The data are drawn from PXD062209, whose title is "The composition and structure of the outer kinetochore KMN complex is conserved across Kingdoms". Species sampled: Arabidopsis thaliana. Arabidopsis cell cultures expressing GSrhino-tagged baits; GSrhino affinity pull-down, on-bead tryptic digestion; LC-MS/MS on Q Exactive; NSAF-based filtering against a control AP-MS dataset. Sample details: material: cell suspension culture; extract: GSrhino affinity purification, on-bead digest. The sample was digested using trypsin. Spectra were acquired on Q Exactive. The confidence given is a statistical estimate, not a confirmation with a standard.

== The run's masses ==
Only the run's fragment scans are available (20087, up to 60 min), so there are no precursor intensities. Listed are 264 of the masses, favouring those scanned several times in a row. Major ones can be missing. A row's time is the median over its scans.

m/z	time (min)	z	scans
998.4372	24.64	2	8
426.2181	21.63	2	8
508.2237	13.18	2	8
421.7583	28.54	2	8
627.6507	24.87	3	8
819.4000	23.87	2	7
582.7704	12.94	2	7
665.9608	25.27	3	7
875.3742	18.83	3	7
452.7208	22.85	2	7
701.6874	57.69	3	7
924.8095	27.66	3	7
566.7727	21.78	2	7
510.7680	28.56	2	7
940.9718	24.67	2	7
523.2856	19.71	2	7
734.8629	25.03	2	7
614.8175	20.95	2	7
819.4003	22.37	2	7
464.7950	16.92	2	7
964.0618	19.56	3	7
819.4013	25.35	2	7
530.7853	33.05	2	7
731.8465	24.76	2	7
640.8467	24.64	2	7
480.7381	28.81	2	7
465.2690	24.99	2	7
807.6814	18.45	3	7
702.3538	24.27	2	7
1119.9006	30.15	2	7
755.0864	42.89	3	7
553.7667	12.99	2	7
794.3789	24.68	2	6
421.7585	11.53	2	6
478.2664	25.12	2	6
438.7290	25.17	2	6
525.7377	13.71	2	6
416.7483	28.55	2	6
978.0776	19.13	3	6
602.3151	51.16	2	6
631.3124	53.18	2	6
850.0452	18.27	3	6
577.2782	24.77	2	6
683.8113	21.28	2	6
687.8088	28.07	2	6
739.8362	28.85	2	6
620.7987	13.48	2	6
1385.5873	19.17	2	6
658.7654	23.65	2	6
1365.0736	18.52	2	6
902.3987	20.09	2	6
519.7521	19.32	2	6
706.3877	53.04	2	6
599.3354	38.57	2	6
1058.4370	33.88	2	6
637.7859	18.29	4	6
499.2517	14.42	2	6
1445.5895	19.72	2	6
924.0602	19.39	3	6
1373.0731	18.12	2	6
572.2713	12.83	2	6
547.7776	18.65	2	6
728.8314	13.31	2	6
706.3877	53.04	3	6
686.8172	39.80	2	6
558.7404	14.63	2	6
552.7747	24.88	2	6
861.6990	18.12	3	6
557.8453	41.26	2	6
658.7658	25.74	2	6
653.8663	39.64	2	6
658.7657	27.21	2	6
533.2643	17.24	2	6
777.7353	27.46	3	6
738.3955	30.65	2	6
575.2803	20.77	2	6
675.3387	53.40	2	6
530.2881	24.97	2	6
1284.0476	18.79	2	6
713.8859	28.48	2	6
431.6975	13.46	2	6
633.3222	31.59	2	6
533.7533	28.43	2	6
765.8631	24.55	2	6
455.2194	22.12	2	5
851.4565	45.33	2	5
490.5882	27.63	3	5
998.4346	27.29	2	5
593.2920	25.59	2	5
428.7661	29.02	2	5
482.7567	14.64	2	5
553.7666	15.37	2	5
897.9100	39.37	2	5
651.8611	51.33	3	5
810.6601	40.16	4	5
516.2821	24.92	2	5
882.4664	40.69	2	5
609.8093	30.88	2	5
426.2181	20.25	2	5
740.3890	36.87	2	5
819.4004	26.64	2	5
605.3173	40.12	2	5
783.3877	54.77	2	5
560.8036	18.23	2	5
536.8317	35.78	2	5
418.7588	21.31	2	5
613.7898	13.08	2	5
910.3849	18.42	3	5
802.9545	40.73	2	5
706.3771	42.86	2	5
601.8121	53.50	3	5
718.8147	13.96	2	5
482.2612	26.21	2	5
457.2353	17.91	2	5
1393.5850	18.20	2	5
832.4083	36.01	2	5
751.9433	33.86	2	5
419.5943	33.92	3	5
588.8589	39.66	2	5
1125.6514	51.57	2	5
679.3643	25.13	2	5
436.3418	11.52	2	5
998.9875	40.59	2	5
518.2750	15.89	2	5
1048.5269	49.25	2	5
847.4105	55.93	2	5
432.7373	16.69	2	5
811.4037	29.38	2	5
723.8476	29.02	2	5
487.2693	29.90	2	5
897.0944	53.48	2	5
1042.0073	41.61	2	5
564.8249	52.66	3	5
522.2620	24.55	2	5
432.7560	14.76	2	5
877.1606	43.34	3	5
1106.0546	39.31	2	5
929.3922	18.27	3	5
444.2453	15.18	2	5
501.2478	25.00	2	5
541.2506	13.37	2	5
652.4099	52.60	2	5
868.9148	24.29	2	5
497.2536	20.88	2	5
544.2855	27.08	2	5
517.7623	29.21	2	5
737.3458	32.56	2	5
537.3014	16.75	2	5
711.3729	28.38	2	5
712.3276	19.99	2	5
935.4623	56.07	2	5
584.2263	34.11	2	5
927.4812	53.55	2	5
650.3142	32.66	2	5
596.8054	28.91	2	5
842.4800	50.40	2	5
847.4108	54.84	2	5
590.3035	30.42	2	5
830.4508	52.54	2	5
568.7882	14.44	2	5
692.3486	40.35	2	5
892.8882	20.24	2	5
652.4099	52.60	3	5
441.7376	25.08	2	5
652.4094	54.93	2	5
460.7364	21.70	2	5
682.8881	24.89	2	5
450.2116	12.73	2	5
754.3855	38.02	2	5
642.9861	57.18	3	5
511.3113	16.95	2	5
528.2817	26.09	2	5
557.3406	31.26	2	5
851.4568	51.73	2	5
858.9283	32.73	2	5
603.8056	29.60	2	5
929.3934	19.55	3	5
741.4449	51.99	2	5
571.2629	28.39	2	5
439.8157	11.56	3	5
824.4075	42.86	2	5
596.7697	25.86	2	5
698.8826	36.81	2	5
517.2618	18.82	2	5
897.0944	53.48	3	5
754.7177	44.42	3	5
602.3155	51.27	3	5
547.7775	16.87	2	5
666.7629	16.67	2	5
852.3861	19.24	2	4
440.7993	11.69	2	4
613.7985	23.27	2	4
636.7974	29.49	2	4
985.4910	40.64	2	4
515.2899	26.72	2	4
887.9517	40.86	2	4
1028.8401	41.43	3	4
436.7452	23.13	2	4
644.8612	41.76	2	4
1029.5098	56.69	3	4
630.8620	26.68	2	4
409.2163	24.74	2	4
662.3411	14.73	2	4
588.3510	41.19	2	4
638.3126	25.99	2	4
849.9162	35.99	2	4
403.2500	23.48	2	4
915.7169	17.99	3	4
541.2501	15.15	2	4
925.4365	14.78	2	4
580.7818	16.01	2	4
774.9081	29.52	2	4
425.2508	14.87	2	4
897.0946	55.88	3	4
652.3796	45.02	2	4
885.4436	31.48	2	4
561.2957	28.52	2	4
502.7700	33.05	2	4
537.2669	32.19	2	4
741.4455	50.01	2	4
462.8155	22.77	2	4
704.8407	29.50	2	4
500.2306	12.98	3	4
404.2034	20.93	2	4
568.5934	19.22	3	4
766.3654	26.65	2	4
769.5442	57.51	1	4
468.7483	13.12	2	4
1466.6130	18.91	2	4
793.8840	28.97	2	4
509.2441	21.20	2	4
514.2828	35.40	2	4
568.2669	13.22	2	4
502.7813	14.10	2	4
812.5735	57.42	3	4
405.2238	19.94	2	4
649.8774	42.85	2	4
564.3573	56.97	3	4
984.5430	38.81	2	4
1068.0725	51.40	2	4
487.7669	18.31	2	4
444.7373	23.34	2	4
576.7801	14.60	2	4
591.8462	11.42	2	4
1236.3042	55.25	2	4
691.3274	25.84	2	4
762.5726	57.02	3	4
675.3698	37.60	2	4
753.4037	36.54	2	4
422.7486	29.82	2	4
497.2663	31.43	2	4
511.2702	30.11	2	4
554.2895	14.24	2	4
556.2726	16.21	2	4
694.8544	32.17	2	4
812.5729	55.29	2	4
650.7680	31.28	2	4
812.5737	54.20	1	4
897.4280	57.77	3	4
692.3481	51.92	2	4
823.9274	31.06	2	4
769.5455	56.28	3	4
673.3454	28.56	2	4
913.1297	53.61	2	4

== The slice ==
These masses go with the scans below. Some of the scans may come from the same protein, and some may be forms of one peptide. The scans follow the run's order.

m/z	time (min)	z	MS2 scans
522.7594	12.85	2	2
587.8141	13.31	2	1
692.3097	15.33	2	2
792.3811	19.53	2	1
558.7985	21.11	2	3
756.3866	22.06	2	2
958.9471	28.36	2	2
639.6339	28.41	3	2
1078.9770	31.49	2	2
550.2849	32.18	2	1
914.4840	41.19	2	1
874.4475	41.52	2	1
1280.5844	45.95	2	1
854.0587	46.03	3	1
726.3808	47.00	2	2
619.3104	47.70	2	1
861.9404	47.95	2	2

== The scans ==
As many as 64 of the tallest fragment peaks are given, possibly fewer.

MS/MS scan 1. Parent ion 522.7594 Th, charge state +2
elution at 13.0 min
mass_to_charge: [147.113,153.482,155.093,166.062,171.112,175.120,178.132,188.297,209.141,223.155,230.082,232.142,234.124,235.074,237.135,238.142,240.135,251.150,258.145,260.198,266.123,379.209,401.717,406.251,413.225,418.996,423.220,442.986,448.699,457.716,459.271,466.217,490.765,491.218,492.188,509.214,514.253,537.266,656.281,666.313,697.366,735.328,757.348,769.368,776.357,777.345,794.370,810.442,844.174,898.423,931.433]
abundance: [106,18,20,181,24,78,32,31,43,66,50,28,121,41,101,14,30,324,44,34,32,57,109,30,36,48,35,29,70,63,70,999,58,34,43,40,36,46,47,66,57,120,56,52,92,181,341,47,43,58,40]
Fragment ions: y1 (147.11), a2 (223.16), b2 (251.15), y2-H2O (258.15), HQ internal (266.12), b3 (379.21), y3 (423.22), y7 2+ (466.22), HQEN internal (509.21), precursor-NH3 2+ (514.25), y4 (537.27), y5 (666.31), b6 (769.37), y6-H2O (776.36), y6-NH3 (777.35), y6 (794.37), y7 (931.43)
Call: IHQENFEK
Estimated probability: 99%
From: At1g80930/F23A5_23 (At1g80930, Q9SAG7)

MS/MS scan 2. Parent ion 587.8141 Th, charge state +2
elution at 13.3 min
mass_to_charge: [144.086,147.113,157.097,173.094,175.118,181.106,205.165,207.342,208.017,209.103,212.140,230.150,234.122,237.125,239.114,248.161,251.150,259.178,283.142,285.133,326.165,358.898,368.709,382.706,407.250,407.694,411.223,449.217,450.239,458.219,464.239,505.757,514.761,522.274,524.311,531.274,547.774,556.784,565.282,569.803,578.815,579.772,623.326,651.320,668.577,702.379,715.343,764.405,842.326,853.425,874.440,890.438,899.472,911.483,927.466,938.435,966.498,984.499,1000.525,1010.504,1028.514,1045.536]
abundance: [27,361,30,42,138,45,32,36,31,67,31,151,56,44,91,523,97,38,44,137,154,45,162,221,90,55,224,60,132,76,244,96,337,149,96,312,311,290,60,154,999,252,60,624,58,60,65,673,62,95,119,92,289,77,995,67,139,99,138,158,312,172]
Fragment ions: y1 (147.11), y2-H2O (230.15), y2 (248.16), b2 (251.15), b5 2+ (326.17), b6 2+ (382.71), b3 (407.25), y3 (411.22), b7 2+ (464.24), b8-H2O 2+ (505.76), b8 2+ (514.76), b4 (522.27), y4 (524.31), y8 2+ (531.27), precursor-H2O 2+ (578.82), a5 (623.33), b5 (651.32), b6 (764.41), a7 (899.47), b7 (927.47), a8 (1000.53), b8-H2O (1010.50), b8 (1028.51)
Call: IHRDEIYTK
Estimated probability: 99%
From: Vacuolar protein sorting-associated protein 54, chloroplastic (VPS54, F4JT76)

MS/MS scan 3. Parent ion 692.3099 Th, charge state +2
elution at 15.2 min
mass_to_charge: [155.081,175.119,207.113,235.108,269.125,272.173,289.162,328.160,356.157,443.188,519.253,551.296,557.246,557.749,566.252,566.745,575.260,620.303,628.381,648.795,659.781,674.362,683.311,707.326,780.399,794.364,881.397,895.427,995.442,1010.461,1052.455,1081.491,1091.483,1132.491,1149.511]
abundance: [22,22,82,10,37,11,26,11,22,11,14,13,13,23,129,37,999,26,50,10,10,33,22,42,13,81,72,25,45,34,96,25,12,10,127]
Fragment ions: PG internal (155.08), y1 (175.12), a2 (207.11), b2 (235.11), PGN internal (269.13), y3 (289.16), PGNS internal (356.16), PGNSS internal (443.19), y5 (519.25), y12-H2O 2+ (566.25), y12-NH3 2+ (566.75), y12 2+ (575.26), y6 (620.30), y13 2+ (648.80), precursor-H2O 2+ (683.31), y7 (707.33), y8 (794.36), y9 (881.40), y10 (995.44), y11 (1052.46), y12-NH3 (1132.49), y12 (1149.51)
Call: SFPGNSSSTTEGGR
Estimated probability: 99%
From: Uncharacterized protein (Q9LT60)

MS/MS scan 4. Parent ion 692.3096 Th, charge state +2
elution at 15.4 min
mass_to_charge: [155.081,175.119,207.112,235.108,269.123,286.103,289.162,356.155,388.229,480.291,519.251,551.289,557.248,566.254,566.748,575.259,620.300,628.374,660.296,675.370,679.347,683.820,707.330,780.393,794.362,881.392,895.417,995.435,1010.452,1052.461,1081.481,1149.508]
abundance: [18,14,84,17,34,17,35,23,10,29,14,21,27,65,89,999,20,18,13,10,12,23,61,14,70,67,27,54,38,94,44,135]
Same precursor as scan 3 and at about the same time. The peaks in common include that scan's y6, y7, y8, y9, y10, y11, y12 and y12 2+.
Fragment ions: PG internal (155.08), y1 (175.12), a2 (207.11), b2 (235.11), PGN internal (269.12), y3 (289.16), PGNS internal (356.16), y5 (519.25), y12-H2O 2+ (566.25), y12-NH3 2+ (566.75), y12 2+ (575.26), y6 (620.30), y7 (707.33), y8 (794.36), y9 (881.39), y10 (995.44), y11 (1052.46), y12 (1149.51)
Call: SFPGNSSSTTEGGR
Estimated probability: 99%
From: Uncharacterized protein (Q9LT60)

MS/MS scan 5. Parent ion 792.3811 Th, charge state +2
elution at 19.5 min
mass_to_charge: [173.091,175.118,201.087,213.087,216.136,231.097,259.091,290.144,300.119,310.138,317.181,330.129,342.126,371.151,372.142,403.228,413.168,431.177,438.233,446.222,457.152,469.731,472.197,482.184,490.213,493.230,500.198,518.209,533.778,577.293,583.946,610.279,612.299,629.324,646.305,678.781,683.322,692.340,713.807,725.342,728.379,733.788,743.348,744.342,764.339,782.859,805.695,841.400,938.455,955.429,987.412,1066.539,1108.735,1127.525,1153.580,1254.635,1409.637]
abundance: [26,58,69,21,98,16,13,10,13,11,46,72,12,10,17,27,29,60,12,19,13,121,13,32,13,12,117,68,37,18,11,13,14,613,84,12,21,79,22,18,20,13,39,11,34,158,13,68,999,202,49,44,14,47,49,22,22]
Fragment ions: a2 (173.09), y1 (175.12), b2 (201.09), PD internal (213.09), SK internal (216.14), ET internal (231.10), EE internal (259.09), y2 (290.14), PPD internal (310.14), TSK internal (317.18), b3 (330.13), DPE internal (342.13), y3 (403.23), b4-H2O (413.17), b4 (431.18), KPPD internal (438.23), ETSK internal (446.22), y8 2+ (469.73), a5 (490.21), b5-H2O (500.20), b5 (518.21), y9 2+ (533.78), y10 2+ (577.29), y5-NH3 (612.30), y5 (629.32), b6 (646.31), y12 2+ (692.34), b7-H2O (725.34), b7 (743.35), y6 (744.34), y7 (841.40), y8 (938.46), b9 (955.43), y9 (1066.54), y10 (1153.58), y11 (1254.64), b13 (1409.64)
Call: AEETSKPPDPELDR
Estimated probability: 99%
From: Uncharacterized protein (Q9LT60)

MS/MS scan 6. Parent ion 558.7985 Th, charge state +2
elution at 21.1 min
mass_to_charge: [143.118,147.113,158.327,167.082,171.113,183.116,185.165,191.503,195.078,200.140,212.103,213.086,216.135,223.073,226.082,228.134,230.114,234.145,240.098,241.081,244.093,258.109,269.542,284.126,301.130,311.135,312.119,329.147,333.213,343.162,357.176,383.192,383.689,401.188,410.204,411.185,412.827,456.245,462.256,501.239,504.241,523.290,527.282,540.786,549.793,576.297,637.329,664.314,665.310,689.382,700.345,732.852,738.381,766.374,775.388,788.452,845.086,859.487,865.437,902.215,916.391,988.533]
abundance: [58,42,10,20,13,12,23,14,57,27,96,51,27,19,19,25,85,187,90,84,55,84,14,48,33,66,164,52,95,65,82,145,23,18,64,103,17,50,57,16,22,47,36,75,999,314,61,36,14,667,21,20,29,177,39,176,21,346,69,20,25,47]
Fragment ions: AV-CO internal (143.12), y1 (147.11), AV internal (171.11), IN-CO internal (200.14), y2-H2O (216.14), NE-H2O internal (226.08), IN internal (228.13), a2 (230.11), y2 (234.15), b2-H2O (240.10), b2-NH3 (241.08), NE internal (244.09), b2 (258.11), b3-H2O (311.14), b3-NH3 (312.12), b3 (329.15), y3 (333.21), NEV internal (343.16), INE internal (357.18), b4-H2O (410.20), b4-NH3 (411.19), VINE internal (456.25), y4 (462.26), b5-H2O (523.29), precursor-H2O 2+ (549.79), y5 (576.30), b6-H2O (637.33), y6 (689.38), b7-H2O (766.37), y7 (788.45), y8 (859.49), b8-H2O (865.44), y9 (988.53)
Call: QEAVINEVSK
Estimated probability: 99%
From: Uncharacterized protein (Q9LT60)

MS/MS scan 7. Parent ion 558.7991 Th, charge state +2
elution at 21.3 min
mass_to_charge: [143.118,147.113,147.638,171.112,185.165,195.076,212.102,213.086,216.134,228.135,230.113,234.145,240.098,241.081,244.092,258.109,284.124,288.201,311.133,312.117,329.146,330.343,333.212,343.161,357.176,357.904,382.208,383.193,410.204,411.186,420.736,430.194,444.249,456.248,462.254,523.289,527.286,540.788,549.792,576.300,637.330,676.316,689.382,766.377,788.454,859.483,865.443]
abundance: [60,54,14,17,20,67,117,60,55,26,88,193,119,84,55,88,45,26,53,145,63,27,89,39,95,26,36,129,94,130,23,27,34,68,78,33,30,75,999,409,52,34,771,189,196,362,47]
Same precursor as scan 6 and at about the same time. Shared peaks include that scan's y1, y2, y3, y4, y5, y6, y7 and y8.
Fragment ions: AV-CO internal (143.12), y1 (147.11), AV internal (171.11), y2-H2O (216.13), IN internal (228.14), a2 (230.11), y2 (234.15), b2-H2O (240.10), b2-NH3 (241.08), NE internal (244.09), b2 (258.11), b3-H2O (311.13), b3-NH3 (312.12), b3 (329.15), y3 (333.21), NEV internal (343.16), INE internal (357.18), b4-H2O (410.20), b4-NH3 (411.19), NEVS internal (430.19), y4-H2O (444.25), VINE internal (456.25), y4 (462.25), b5-H2O (523.29), precursor-H2O 2+ (549.79), y5 (576.30), b6-H2O (637.33), y6 (689.38), b7-H2O (766.38), y7 (788.45), y8 (859.48), b8-H2O (865.44)
Call: QEAVINEVSK
Estimated probability: 99%
From: Uncharacterized protein (Q9LT60)

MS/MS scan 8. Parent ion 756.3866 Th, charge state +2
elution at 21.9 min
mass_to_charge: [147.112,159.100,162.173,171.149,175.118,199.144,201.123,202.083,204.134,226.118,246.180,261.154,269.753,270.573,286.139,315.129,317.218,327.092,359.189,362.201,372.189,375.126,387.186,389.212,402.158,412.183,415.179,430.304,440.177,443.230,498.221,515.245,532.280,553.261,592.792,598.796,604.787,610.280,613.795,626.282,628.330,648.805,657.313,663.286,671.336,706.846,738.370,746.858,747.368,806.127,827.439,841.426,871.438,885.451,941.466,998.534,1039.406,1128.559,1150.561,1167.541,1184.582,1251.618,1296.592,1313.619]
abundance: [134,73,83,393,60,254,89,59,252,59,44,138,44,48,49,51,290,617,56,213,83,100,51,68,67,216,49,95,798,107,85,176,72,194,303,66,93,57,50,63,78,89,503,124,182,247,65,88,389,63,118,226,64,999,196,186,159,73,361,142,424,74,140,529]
Fragment ions: y1 (147.11), a2 (171.15), b2 (199.14), y2 (261.15), VEG internal (286.14), y3 (362.20), y10 2+ (592.79), y11-NH3 2+ (648.81), y11 2+ (657.31), y6 (671.34), y12 2+ (706.85), precursor-H2O 2+ (747.37), y7 (827.44), b7 (841.43), y8 (941.47), b10 (1150.56), y10-NH3 (1167.54), y10 (1184.58), b11 (1251.62), y11-NH3 (1296.59), y11 (1313.62)
Call: VVEGWNRPPDTNK
Estimated probability: 99%
From: Vacuolar protein sorting-associated protein 54, chloroplastic (VPS54, F4JT76)

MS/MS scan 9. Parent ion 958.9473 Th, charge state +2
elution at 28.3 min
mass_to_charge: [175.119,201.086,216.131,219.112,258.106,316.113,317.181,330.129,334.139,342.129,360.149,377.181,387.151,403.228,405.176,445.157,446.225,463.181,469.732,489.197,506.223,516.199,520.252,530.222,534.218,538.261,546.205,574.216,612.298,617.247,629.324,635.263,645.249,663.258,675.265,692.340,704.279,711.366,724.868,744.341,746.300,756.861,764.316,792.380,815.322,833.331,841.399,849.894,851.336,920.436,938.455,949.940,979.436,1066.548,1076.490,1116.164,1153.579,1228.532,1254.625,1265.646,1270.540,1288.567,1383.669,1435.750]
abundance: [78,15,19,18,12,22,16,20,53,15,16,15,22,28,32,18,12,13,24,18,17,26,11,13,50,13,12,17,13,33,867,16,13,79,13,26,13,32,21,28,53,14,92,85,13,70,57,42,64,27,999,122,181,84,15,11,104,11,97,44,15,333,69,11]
Compared with scan 5, the neutral mass is about 333.13 Da heavier. Recurring here: scan 5's y5, y7, y8, y8 2+, y9, y10, y11 and y12 2+. Shifted by that mass: that scan's b2 to 534.22 (b5 here), b3 to 663.26 (b6 here), b4 to 764.32 (b7 here), b5 to 851.34 (b8 here), b6 to 979.44 (b9 here).
Fragment ions: y1 (175.12), AE internal (201.09), b2 (219.11), ADA internal (258.11), DAE internal (316.11), TSK internal (317.18), AEE internal (330.13), b3 (334.14), DPE internal (342.13), a4 (377.18), ADAE internal (387.15), y3 (403.23), b4 (405.18), DAEE internal (445.16), ETSK internal (446.23), y8 2+ (469.73), a5 (506.22), b5 (534.22), y5-NH3 (612.30), y5 (629.32), a6 (635.26), b6-H2O (645.25), b6 (663.26), y12 2+ (692.34), b7-H2O (746.30), y13 2+ (756.86), b7 (764.32), y14 2+ (792.38), b8-H2O (833.33), y7 (841.40), y15 2+ (849.89), b8 (851.34), y8-H2O (920.44), y8 (938.46), precursor-H2O 2+ (949.94), b9 (979.44), y9 (1066.55), b10 (1076.49), y10 (1153.58), y11 (1254.63), b12 (1288.57), y12 (1383.67)
Call: FADAEETSKPPDPELDR
Estimated probability: 99%
From: Uncharacterized protein (Q9LT60)

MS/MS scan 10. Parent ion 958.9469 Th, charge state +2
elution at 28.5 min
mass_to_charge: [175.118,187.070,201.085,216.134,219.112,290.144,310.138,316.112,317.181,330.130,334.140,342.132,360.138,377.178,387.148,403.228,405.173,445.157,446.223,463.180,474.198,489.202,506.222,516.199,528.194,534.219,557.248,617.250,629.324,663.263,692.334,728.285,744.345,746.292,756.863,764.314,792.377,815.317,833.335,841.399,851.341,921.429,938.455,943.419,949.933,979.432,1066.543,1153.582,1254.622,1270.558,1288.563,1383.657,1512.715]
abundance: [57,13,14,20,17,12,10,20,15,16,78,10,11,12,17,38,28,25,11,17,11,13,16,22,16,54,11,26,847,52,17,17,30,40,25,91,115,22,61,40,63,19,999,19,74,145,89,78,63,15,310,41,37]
Same precursor as scan 9 and at about the same time. Shared peaks include that scan's y8, y9, y10, y11, y12, y12 2+, y13 2+ and y14 2+.
Fragment ions: y1 (175.12), AD internal (187.07), AE internal (201.09), SK internal (216.13), b2 (219.11), y2 (290.14), PPD internal (310.14), DAE internal (316.11), TSK internal (317.18), AEE internal (330.13), b3 (334.14), EET internal (360.14), a4 (377.18), ADAE internal (387.15), y3 (403.23), b4 (405.17), DAEE internal (445.16), ETSK internal (446.22), a5 (506.22), b5-H2O (516.20), b5 (534.22), y5 (629.32), b6 (663.26), y12 2+ (692.33), y6 (744.35), b7-H2O (746.29), y13 2+ (756.86), b7 (764.31), y14 2+ (792.38), b8-H2O (833.34), y7 (841.40), b8 (851.34), y8-NH3 (921.43), y8 (938.46), precursor-H2O 2+ (949.93), b9 (979.43), y9 (1066.54), y10 (1153.58), y11 (1254.62), b12-H2O (1270.56), b12 (1288.56), y12 (1383.66), y13 (1512.72)
Call: FADAEETSKPPDPELDR
Estimated probability: 99%
From: Uncharacterized protein (Q9LT60)

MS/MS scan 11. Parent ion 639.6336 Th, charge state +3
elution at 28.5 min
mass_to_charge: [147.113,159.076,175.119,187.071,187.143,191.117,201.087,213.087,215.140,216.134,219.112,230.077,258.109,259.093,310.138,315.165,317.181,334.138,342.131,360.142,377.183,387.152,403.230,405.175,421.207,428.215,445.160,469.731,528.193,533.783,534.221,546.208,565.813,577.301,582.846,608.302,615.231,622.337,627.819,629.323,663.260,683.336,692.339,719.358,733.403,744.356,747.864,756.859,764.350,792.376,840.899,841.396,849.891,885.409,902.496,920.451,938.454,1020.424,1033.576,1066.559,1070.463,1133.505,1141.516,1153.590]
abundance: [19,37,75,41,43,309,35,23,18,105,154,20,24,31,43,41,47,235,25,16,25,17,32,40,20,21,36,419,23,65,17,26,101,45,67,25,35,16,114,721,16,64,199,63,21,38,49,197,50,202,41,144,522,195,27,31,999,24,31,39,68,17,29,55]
The same neutral mass as scan 10, in a different charge state and at about the same time. Shared peaks include scan 10's y6, y7, y8, y9, y10, y12 2+, y13 2+ and y14 2+.
Fragment ions: AD-CO internal (159.08), y1 (175.12), AD internal (187.07), a2 (191.12), AE internal (201.09), PD internal (213.09), SK internal (216.13), b2 (219.11), ADA internal (258.11), EE internal (259.09), PPD internal (310.14), y5 2+ (315.17), TSK internal (317.18), b3 (334.14), DPE internal (342.13), EET internal (360.14), a4 (377.18), ADAE internal (387.15), y3 (403.23), b4 (405.18), y7 2+ (421.21), y8 2+ (469.73), y9 2+ (533.78), b5 (534.22), y10 2+ (577.30), y11 2+ (627.82), y5 (629.32), b6 (663.26), y12-H2O 2+ (683.34), y12 2+ (692.34), y6 (744.36), y13 2+ (756.86), y14 2+ (792.38), y7 (841.40), y15 2+ (849.89), y16 2+ (885.41), y8-H2O (920.45), y8 (938.45), y9 (1066.56), y10 (1153.59)
Call: FADAEETSKPPDPELDR
Estimated probability: 99%
From: Uncharacterized protein (Q9LT60)

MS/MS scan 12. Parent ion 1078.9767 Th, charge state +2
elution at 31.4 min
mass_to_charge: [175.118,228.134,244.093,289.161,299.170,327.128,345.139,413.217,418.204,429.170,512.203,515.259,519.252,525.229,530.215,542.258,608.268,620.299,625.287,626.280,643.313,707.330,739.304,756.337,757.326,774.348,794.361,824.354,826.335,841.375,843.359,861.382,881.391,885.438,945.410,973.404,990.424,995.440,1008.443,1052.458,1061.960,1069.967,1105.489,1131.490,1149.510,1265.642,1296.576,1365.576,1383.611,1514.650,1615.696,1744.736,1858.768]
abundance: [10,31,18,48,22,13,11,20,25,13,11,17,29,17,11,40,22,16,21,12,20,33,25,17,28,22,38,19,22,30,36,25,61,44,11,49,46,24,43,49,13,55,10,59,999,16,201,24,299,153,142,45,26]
Against scan 3, the neutral mass is about 773.33 Da heavier. Recurring here: scan 3's y5, y6, y7, y8, y9, y10, y11 and y12. Shifted by that mass: that scan's b2 to 1008.44 (b9 here).
Fragment ions: y1 (175.12), b2 (228.13), NE internal (244.09), y3 (289.16), b3 (299.17), NET-H2O internal (327.13), NET internal (345.14), b4 (413.22), y4 (418.20), NANE internal (429.17), y5 (519.25), b5-NH3 (525.23), PGNSSS internal (530.22), b5 (542.26), y6 (620.30), b6-H2O (625.29), b6-NH3 (626.28), y7 (707.33), b7-H2O (756.34), b7 (774.35), y8 (794.36), b8-H2O (843.36), b8 (861.38), y9 (881.39), b9-H2O (990.42), y10 (995.44), b9 (1008.44), y11 (1052.46), precursor-H2O 2+ (1069.97), b10 (1105.49), y12-H2O (1131.49), y12 (1149.51), y13 (1296.58), y14 (1383.61), y15 (1514.65), y16 (1615.70), y17 (1744.74), y18 (1858.77)
Call: LNANETMSFPGNSSSTTEGGR
Estimated probability: 99%
From: Uncharacterized protein (Q9LT60)

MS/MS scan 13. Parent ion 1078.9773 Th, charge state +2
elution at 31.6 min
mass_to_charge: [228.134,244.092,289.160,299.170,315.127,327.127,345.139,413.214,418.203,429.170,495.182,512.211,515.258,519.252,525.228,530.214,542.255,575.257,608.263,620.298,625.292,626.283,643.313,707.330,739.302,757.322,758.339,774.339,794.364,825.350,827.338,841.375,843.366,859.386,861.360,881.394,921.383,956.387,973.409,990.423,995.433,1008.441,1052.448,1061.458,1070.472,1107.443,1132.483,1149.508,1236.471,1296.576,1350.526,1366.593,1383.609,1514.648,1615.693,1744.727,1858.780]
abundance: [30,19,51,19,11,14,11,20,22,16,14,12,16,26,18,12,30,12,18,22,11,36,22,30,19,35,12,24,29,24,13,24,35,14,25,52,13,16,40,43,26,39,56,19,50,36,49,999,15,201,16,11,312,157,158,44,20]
Same precursor as scan 12 and at about the same time. Shared peaks include scan 12's y11, y12, y13, y14, y15, y16, y17 and y18.
Fragment ions: b2 (228.13), NE internal (244.09), y3 (289.16), b3 (299.17), ANE internal (315.13), NET-H2O internal (327.13), NET internal (345.14), b4 (413.21), y4 (418.20), NANE internal (429.17), y5 (519.25), b5-NH3 (525.23), b5 (542.26), y12 2+ (575.26), y6 (620.30), b6-H2O (625.29), y7 (707.33), b7-NH3 (757.32), b7 (774.34), y8 (794.36), b8-H2O (843.37), y9 (881.39), y18-NH3 2+ (921.38), b9-H2O (990.42), y10 (995.43), b9 (1008.44), y11 (1052.45), precursor-NH3 2+ (1070.47), y12-NH3 (1132.48), y12 (1149.51), y13 (1296.58), y14-NH3 (1366.59), y14 (1383.61), y15 (1514.65), y16 (1615.69), y17 (1744.73), y18 (1858.78)
Call: LNANETMSFPGNSSSTTEGGR
Estimated probability: 99%
From: Uncharacterized protein (Q9LT60)

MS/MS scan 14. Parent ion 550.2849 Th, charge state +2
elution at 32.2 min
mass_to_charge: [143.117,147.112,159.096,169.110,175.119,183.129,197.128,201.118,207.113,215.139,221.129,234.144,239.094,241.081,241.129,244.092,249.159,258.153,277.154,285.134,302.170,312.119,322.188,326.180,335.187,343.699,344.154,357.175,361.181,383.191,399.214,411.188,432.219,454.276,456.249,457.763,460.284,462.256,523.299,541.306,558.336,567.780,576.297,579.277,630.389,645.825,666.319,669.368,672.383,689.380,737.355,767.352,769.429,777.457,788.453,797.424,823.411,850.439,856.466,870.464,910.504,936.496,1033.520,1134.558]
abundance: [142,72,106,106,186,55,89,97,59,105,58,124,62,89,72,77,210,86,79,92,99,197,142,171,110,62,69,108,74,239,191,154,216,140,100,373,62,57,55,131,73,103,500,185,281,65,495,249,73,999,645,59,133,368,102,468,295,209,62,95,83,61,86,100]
Against scan 6, the neutral mass is about 17.03 Da lighter. Recurring here: scan 6's y1, y2, y4, y5, y6 and y7. Shifted by that mass: scan 6's b2 to 241.08, b3 to 312.12.
Fragment ions: y1 (147.11), y2 (234.14), b2 (241.08), b3 (312.12), INE internal (357.18), a4 (383.19), b4 (411.19), y4 (462.26), y5 (576.30), y6 (689.38), b7 (767.35), y7 (788.45)
Call: [-17.0265]-QEAVINEVSK
Estimated probability: 99%
From: Uncharacterized protein (Q9LT60)
Probably mixed in: LAHFAVVVSR/2 at m/z 549.82, with y1 (175.12), b3 (322.19), y4 (460.28), y6 (630.39), y7 (777.46)

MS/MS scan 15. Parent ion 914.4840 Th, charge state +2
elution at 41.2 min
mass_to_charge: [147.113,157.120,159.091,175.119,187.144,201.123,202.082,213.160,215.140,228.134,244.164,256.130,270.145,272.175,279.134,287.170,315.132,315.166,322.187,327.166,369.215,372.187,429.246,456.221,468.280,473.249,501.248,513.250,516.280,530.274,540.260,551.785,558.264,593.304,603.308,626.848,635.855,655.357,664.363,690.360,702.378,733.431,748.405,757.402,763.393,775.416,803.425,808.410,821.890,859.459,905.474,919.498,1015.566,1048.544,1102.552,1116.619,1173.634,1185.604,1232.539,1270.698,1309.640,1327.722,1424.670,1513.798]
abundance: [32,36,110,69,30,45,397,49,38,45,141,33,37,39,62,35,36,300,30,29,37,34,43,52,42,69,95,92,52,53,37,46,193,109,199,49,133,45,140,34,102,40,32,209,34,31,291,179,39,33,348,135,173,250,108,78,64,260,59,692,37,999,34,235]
Fragment ions: y1 (175.12), b2 (213.16), y2 (322.19), y10 2+ (593.30), y6 (733.43), y14 2+ (808.41), precursor-H2O 2+ (905.47), y8 (919.50), y9 (1048.54), y10 (1185.60)
Call: VLSETLHEADVQAIFR
Estimated probability: 99%
From: Vacuolar protein sorting-associated protein 54, chloroplastic (VPS54, F4JT76)

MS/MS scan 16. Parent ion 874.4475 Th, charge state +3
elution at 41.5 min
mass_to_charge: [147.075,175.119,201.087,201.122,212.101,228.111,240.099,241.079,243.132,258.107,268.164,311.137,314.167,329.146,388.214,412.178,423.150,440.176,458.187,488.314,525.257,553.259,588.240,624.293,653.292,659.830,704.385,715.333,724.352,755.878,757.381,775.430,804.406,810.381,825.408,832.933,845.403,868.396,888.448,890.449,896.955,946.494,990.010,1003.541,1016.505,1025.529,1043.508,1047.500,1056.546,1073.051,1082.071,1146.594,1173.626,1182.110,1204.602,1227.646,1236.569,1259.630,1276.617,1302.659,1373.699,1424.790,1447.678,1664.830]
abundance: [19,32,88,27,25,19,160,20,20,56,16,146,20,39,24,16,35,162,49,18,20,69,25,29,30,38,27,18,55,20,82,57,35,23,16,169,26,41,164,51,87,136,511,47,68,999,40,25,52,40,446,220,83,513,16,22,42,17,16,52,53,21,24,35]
Fragment ions: y1 (175.12), AE internal (201.09), b2-H2O (240.10), b2-NH3 (241.08), EI internal (243.13), b2 (258.11), b3-H2O (311.14), AEI internal (314.17), b3 (329.15), y7 2+ (388.21), b4-H2O (440.18), b4 (458.19), y4 (488.31), b5-H2O (553.26), b12 2+ (624.29), b13 2+ (659.83), y6 (704.39), b14-H2O 2+ (715.33), b14 2+ (724.35), y7 (775.43), y16 2+ (832.93), y17-NH3 2+ (888.45), y8 (890.45), y17 2+ (896.96), y18 2+ (946.49), y19 2+ (990.01), y9 (1003.54), y20 2+ (1025.53), y21-H2O 2+ (1073.05), y21 2+ (1082.07), y22 2+ (1146.59), y11 (1173.63), y23 2+ (1182.11), b14 (1447.68), y16 (1664.83)
Call: EQAEIASVQGPHAEGIIDASEVLTR at M+1
Estimated probability: 99%
From: Pre-mRNA-processing protein 40B (PRP40B, F4JCC1)

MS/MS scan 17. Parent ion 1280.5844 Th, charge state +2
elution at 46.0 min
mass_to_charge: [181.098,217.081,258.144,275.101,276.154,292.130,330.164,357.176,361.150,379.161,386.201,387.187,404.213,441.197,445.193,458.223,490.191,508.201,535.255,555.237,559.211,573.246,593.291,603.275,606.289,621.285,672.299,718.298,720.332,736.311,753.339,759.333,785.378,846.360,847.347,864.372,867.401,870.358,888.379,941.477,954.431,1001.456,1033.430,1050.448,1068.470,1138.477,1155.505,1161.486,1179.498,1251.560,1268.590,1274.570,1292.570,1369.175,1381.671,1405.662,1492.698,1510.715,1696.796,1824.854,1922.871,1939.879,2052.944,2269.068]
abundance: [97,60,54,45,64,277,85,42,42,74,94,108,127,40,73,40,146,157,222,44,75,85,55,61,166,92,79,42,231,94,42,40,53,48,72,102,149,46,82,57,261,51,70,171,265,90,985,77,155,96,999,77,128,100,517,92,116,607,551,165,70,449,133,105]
Fragment ions: SE internal (217.08), y2-H2O (258.14), b2-NH3 (275.10), y2 (276.15), b2 (292.13), SEI internal (330.16), IDQ internal (357.18), b3-H2O (361.15), b3 (379.16), y3-H2O (386.20), y3-NH3 (387.19), y3 (404.21), SEID internal (445.19), QSEI internal (458.22), b4-H2O (490.19), b4 (508.20), y4 (535.26), DQWE internal (559.21), a5 (593.29), b5-H2O (603.28), y5 (606.29), b5 (621.29), b6-H2O (718.30), y6 (720.33), b6 (736.31), b7-H2O (846.36), b7-NH3 (847.35), b7 (864.37), y7 (867.40), y8 (954.43), b8-NH3 (1033.43), b8 (1050.45), y9 (1068.47), y10-NH3 (1138.48), y10 (1155.51), b9-H2O (1161.49), b9 (1179.50), y11-NH3 (1251.56), y11 (1268.59), b10-H2O (1274.57), b10 (1292.57), y12 (1381.67), b11 (1405.66), b12 (1492.70), y13 (1510.72), y14 (1696.80), y15 (1824.85), y16 (1939.88)
Call: YQSEIDQWEILSNSFNAMQEK
Estimated probability: 99%
From: Uncharacterized protein (Q9LT60)

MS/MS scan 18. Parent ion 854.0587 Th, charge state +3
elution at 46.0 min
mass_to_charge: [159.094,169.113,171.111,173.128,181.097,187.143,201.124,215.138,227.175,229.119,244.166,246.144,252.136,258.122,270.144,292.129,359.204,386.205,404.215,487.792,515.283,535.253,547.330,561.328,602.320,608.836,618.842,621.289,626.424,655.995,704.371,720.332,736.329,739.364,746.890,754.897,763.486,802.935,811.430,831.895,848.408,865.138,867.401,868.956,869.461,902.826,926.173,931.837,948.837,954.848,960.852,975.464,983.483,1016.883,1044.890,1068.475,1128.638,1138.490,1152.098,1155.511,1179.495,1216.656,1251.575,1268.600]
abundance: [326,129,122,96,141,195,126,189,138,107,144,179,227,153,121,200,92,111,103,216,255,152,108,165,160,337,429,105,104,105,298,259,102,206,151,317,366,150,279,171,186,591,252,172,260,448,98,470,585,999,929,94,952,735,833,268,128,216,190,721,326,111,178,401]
The same neutral mass as scan 17, at another charge and at about the same time. The peaks in common include scan 17's b9, y3, y4, y6, y7, y9, y10 and y11.
Fragment ions: immonium W (159.09), b2 (292.13), y3-H2O (386.21), y3 (404.22), y4 (535.25), b5 (621.29), y6 (720.33), y7 (867.40), y9 (1068.48), y10-NH3 (1138.49), y10 (1155.51), b9 (1179.50), y11-NH3 (1251.58), y11 (1268.60)
Call: YQSEIDQWEILSNSFNAMQEK
Estimated probability: 99%
From: Uncharacterized protein (Q9LT60)

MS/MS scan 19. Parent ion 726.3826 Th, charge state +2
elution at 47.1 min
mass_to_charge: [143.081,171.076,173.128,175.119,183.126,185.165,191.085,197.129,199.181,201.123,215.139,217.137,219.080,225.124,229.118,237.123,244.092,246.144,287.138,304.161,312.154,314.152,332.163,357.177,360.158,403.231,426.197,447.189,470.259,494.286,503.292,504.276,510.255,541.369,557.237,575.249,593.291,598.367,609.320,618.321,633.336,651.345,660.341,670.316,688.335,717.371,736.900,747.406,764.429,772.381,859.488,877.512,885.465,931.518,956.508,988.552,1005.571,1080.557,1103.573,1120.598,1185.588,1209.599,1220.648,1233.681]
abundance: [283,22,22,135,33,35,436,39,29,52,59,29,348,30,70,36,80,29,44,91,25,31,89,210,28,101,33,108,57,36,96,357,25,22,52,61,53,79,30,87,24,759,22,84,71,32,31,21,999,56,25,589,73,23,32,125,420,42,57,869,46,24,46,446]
Fragment ions: TV-CO internal (173.13), y1 (175.12), a2 (191.09), TV internal (201.12), b2 (219.08), LD internal (229.12), DQ internal (244.09), y2-NH3 (287.14), y2 (304.16), b3-H2O (314.15), b3 (332.16), LDQ internal (357.18), MLD internal (360.16), y3 (403.23), b4 (447.19), LDQL internal (470.26), y8-H2O 2+ (494.29), y8 2+ (503.29), y4 (504.28), b5-H2O (557.24), b5 (575.25), y5-H2O (633.34), y5 (651.35), a6 (660.34), b6-H2O (670.32), b6 (688.34), precursor-H2O 2+ (717.37), y6-NH3 (747.41), y6 (764.43), y7 (877.51), y8-NH3 (988.55), y8 (1005.57), y9-NH3 (1103.57), y9 (1120.60), y10 (1233.68)
Call: SMLDQLLFTVER
Estimated probability: 99%
From: Uncharacterized protein (Q9LT60)

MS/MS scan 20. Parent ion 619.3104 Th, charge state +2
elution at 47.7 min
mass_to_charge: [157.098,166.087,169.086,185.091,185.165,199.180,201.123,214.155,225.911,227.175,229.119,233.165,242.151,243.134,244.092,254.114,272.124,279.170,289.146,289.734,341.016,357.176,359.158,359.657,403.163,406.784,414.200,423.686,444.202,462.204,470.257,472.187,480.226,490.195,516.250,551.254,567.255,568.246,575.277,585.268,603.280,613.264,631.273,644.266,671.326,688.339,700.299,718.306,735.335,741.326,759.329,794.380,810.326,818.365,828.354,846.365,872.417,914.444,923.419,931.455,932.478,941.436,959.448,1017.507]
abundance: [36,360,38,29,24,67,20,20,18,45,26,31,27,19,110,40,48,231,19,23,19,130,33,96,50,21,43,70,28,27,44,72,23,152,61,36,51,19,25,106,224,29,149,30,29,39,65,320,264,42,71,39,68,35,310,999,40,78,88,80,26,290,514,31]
Fragment ions: a2 (157.10), y1 (166.09), b2 (185.09), LL-CO internal (199.18), LD-CO internal (201.12), QL-CO internal (214.16), LL internal (227.18), LD internal (229.12), QL internal (242.15), DQ internal (244.09), b3-H2O (254.11), b3 (272.12), y2 (279.17), LDQ internal (357.18), b4 (359.16), PSSM internal (403.16), a5 (462.20), LDQL internal (470.26), b5-H2O (472.19), b5 (490.20), PSSML internal (516.25), b6-H2O (585.27), b6 (603.28), PSSMLD internal (631.27), b7-H2O (700.30), b7 (718.31), a8 (818.37), b8-H2O (828.35), b8 (846.37), a9 (931.46), b9-H2O (941.44), b9 (959.45)
Call: SPSSMLDQLLF
Estimated probability: 50%
Other possibilities: SPSSMLDQLIF, 50%
From: Uncharacterized protein (Q9LT60)

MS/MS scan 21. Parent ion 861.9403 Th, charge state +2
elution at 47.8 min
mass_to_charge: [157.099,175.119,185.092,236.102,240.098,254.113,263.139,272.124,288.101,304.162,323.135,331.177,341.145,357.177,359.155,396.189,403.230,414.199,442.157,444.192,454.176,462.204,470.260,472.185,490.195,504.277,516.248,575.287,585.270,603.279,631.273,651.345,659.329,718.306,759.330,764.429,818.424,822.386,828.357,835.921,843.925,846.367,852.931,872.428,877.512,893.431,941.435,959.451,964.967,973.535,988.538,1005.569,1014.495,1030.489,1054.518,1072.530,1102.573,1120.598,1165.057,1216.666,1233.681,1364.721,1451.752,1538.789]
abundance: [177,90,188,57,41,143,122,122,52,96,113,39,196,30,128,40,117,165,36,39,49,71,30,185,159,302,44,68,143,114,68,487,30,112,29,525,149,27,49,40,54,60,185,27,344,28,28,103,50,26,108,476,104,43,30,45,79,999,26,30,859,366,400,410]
Against scan 19, the neutral mass is about 271.12 Da heavier. Shared peaks include that scan's y3, y4, y5, y6, y7, y8, y9 and y10. Shifted by that mass: scan 19's b2 to 490.20 (b5 here), b3 to 603.28 (b6 here), b4 to 718.31 (b7 here), b5 to 846.37 (b8 here), b6 to 959.45 (b9 here).
Fragment ions: a2 (157.10), y1 (175.12), b2 (185.09), b3-H2O (254.11), b3 (272.12), y2 (304.16), b4-H2O (341.15), LDQ internal (357.18), b4 (359.16), y3 (403.23), a5 (462.20), LDQL internal (470.26), b5-H2O (472.19), b5 (490.20), y4 (504.28), PSSML internal (516.25), a6 (575.29), b6-H2O (585.27), b6 (603.28), PSSMLD internal (631.27), y5 (651.35), b7 (718.31), y6 (764.43), y14 2+ (818.42), b8-H2O (828.36), b8 (846.37), precursor-H2O 2+ (852.93), y7 (877.51), b9-H2O (941.44), b9 (959.45), y8-NH3 (988.54), y8 (1005.57), b10-H2O (1054.52), b10 (1072.53), y9 (1120.60), y10-NH3 (1216.67), y10 (1233.68), y11 (1364.72), y12 (1451.75), y13 (1538.79)
Call: SPSSMLDQLLFTVER
Estimated probability: 99%
From: Uncharacterized protein (Q9LT60)

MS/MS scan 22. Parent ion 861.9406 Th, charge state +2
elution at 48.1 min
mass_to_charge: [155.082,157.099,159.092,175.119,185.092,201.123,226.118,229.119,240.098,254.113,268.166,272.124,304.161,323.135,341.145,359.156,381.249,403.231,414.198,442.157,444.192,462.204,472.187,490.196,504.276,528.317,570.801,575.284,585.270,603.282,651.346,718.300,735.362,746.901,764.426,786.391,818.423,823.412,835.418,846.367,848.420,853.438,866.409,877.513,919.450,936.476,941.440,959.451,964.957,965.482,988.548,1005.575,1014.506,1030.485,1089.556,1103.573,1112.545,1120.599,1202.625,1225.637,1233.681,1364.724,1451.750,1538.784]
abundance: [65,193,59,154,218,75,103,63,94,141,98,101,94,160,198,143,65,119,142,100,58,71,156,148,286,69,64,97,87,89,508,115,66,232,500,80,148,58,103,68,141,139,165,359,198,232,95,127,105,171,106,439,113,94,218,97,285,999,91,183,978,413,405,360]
Same precursor as scan 21 and at about the same time. The peaks in common include scan 21's y7, y8, y9, y10, y11, y12, y13 and y14 2+.
Fragment ions: a2 (157.10), y1 (175.12), b2 (185.09), TV internal (201.12), LD internal (229.12), b3-H2O (254.11), b3 (272.12), y2 (304.16), b4-H2O (341.15), b4 (359.16), y3 (403.23), a5 (462.20), b5-H2O (472.19), b5 (490.20), y4 (504.28), a6 (575.28), b6-H2O (585.27), b6 (603.28), y5 (651.35), b7 (718.30), y6 (764.43), y14 2+ (818.42), b8 (846.37), y7 (877.51), b9-H2O (941.44), b9 (959.45), y8-NH3 (988.55), y8 (1005.58), y9-NH3 (1103.57), y9 (1120.60), y10 (1233.68), y11 (1364.72), y12 (1451.75), y13 (1538.78)
Call: SPSSMLDQLLFTVER
Estimated probability: 99%
From: Uncharacterized protein (Q9LT60)

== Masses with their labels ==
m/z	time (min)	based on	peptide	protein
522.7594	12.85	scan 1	IHQENFEK	At1g80930/F23A5_23 (Q9SAG7)
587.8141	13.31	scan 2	IHRDEIYTK	VPS54
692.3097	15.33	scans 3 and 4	SFPGNSSSTTEGGR	Uncharacterized protein (Q9LT60)
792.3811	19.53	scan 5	AEETSKPPDPELDR	Uncharacterized protein (Q9LT60)
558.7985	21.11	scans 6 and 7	QEAVINEVSK	Uncharacterized protein (Q9LT60)
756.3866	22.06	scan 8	VVEGWNRPPDTNK	VPS54
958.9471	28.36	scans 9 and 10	FADAEETSKPPDPELDR	Uncharacterized protein (Q9LT60)
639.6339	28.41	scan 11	FADAEETSKPPDPELDR	Uncharacterized protein (Q9LT60)
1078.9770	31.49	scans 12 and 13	LNANETMSFPGNSSSTTEGGR	Uncharacterized protein (Q9LT60)
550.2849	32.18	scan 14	[-17.0265]-QEAVINEVSK	Uncharacterized protein (Q9LT60)
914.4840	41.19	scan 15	VLSETLHEADVQAIFR	VPS54
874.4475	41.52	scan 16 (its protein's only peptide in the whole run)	EQAEIASVQGPHAEGIIDASEVLTR at M+1	PRP40B (rests on one peptide)
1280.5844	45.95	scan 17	YQSEIDQWEILSNSFNAMQEK	Uncharacterized protein (Q9LT60)
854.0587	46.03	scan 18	YQSEIDQWEILSNSFNAMQEK	Uncharacterized protein (Q9LT60)
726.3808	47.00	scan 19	SMLDQLLFTVER	Uncharacterized protein (Q9LT60)
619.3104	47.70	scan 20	SPSSMLDQLLF (I or L uncertain)	Uncharacterized protein (Q9LT60)
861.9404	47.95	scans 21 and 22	SPSSMLDQLLFTVER	Uncharacterized protein (Q9LT60)

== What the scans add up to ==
- Scans 2, 8 and 15: 3 peptides of Vacuolar protein sorting-associated protein 54, chloroplastic (VPS54, F4JT76). These scans cover residues 886-894, 913-925 and 944-959 of its 1034 residues.
- Scans 3, 4, 5, 6, 7, 9, 10, 11, 12, 13, 14, 17, 18, 19, 20, 21 and 22: 9 peptides of Uncharacterized protein (Q9LT60). These scans cover residues 58-74, 96-116, 129-149 and 159-183 of its 222 residues.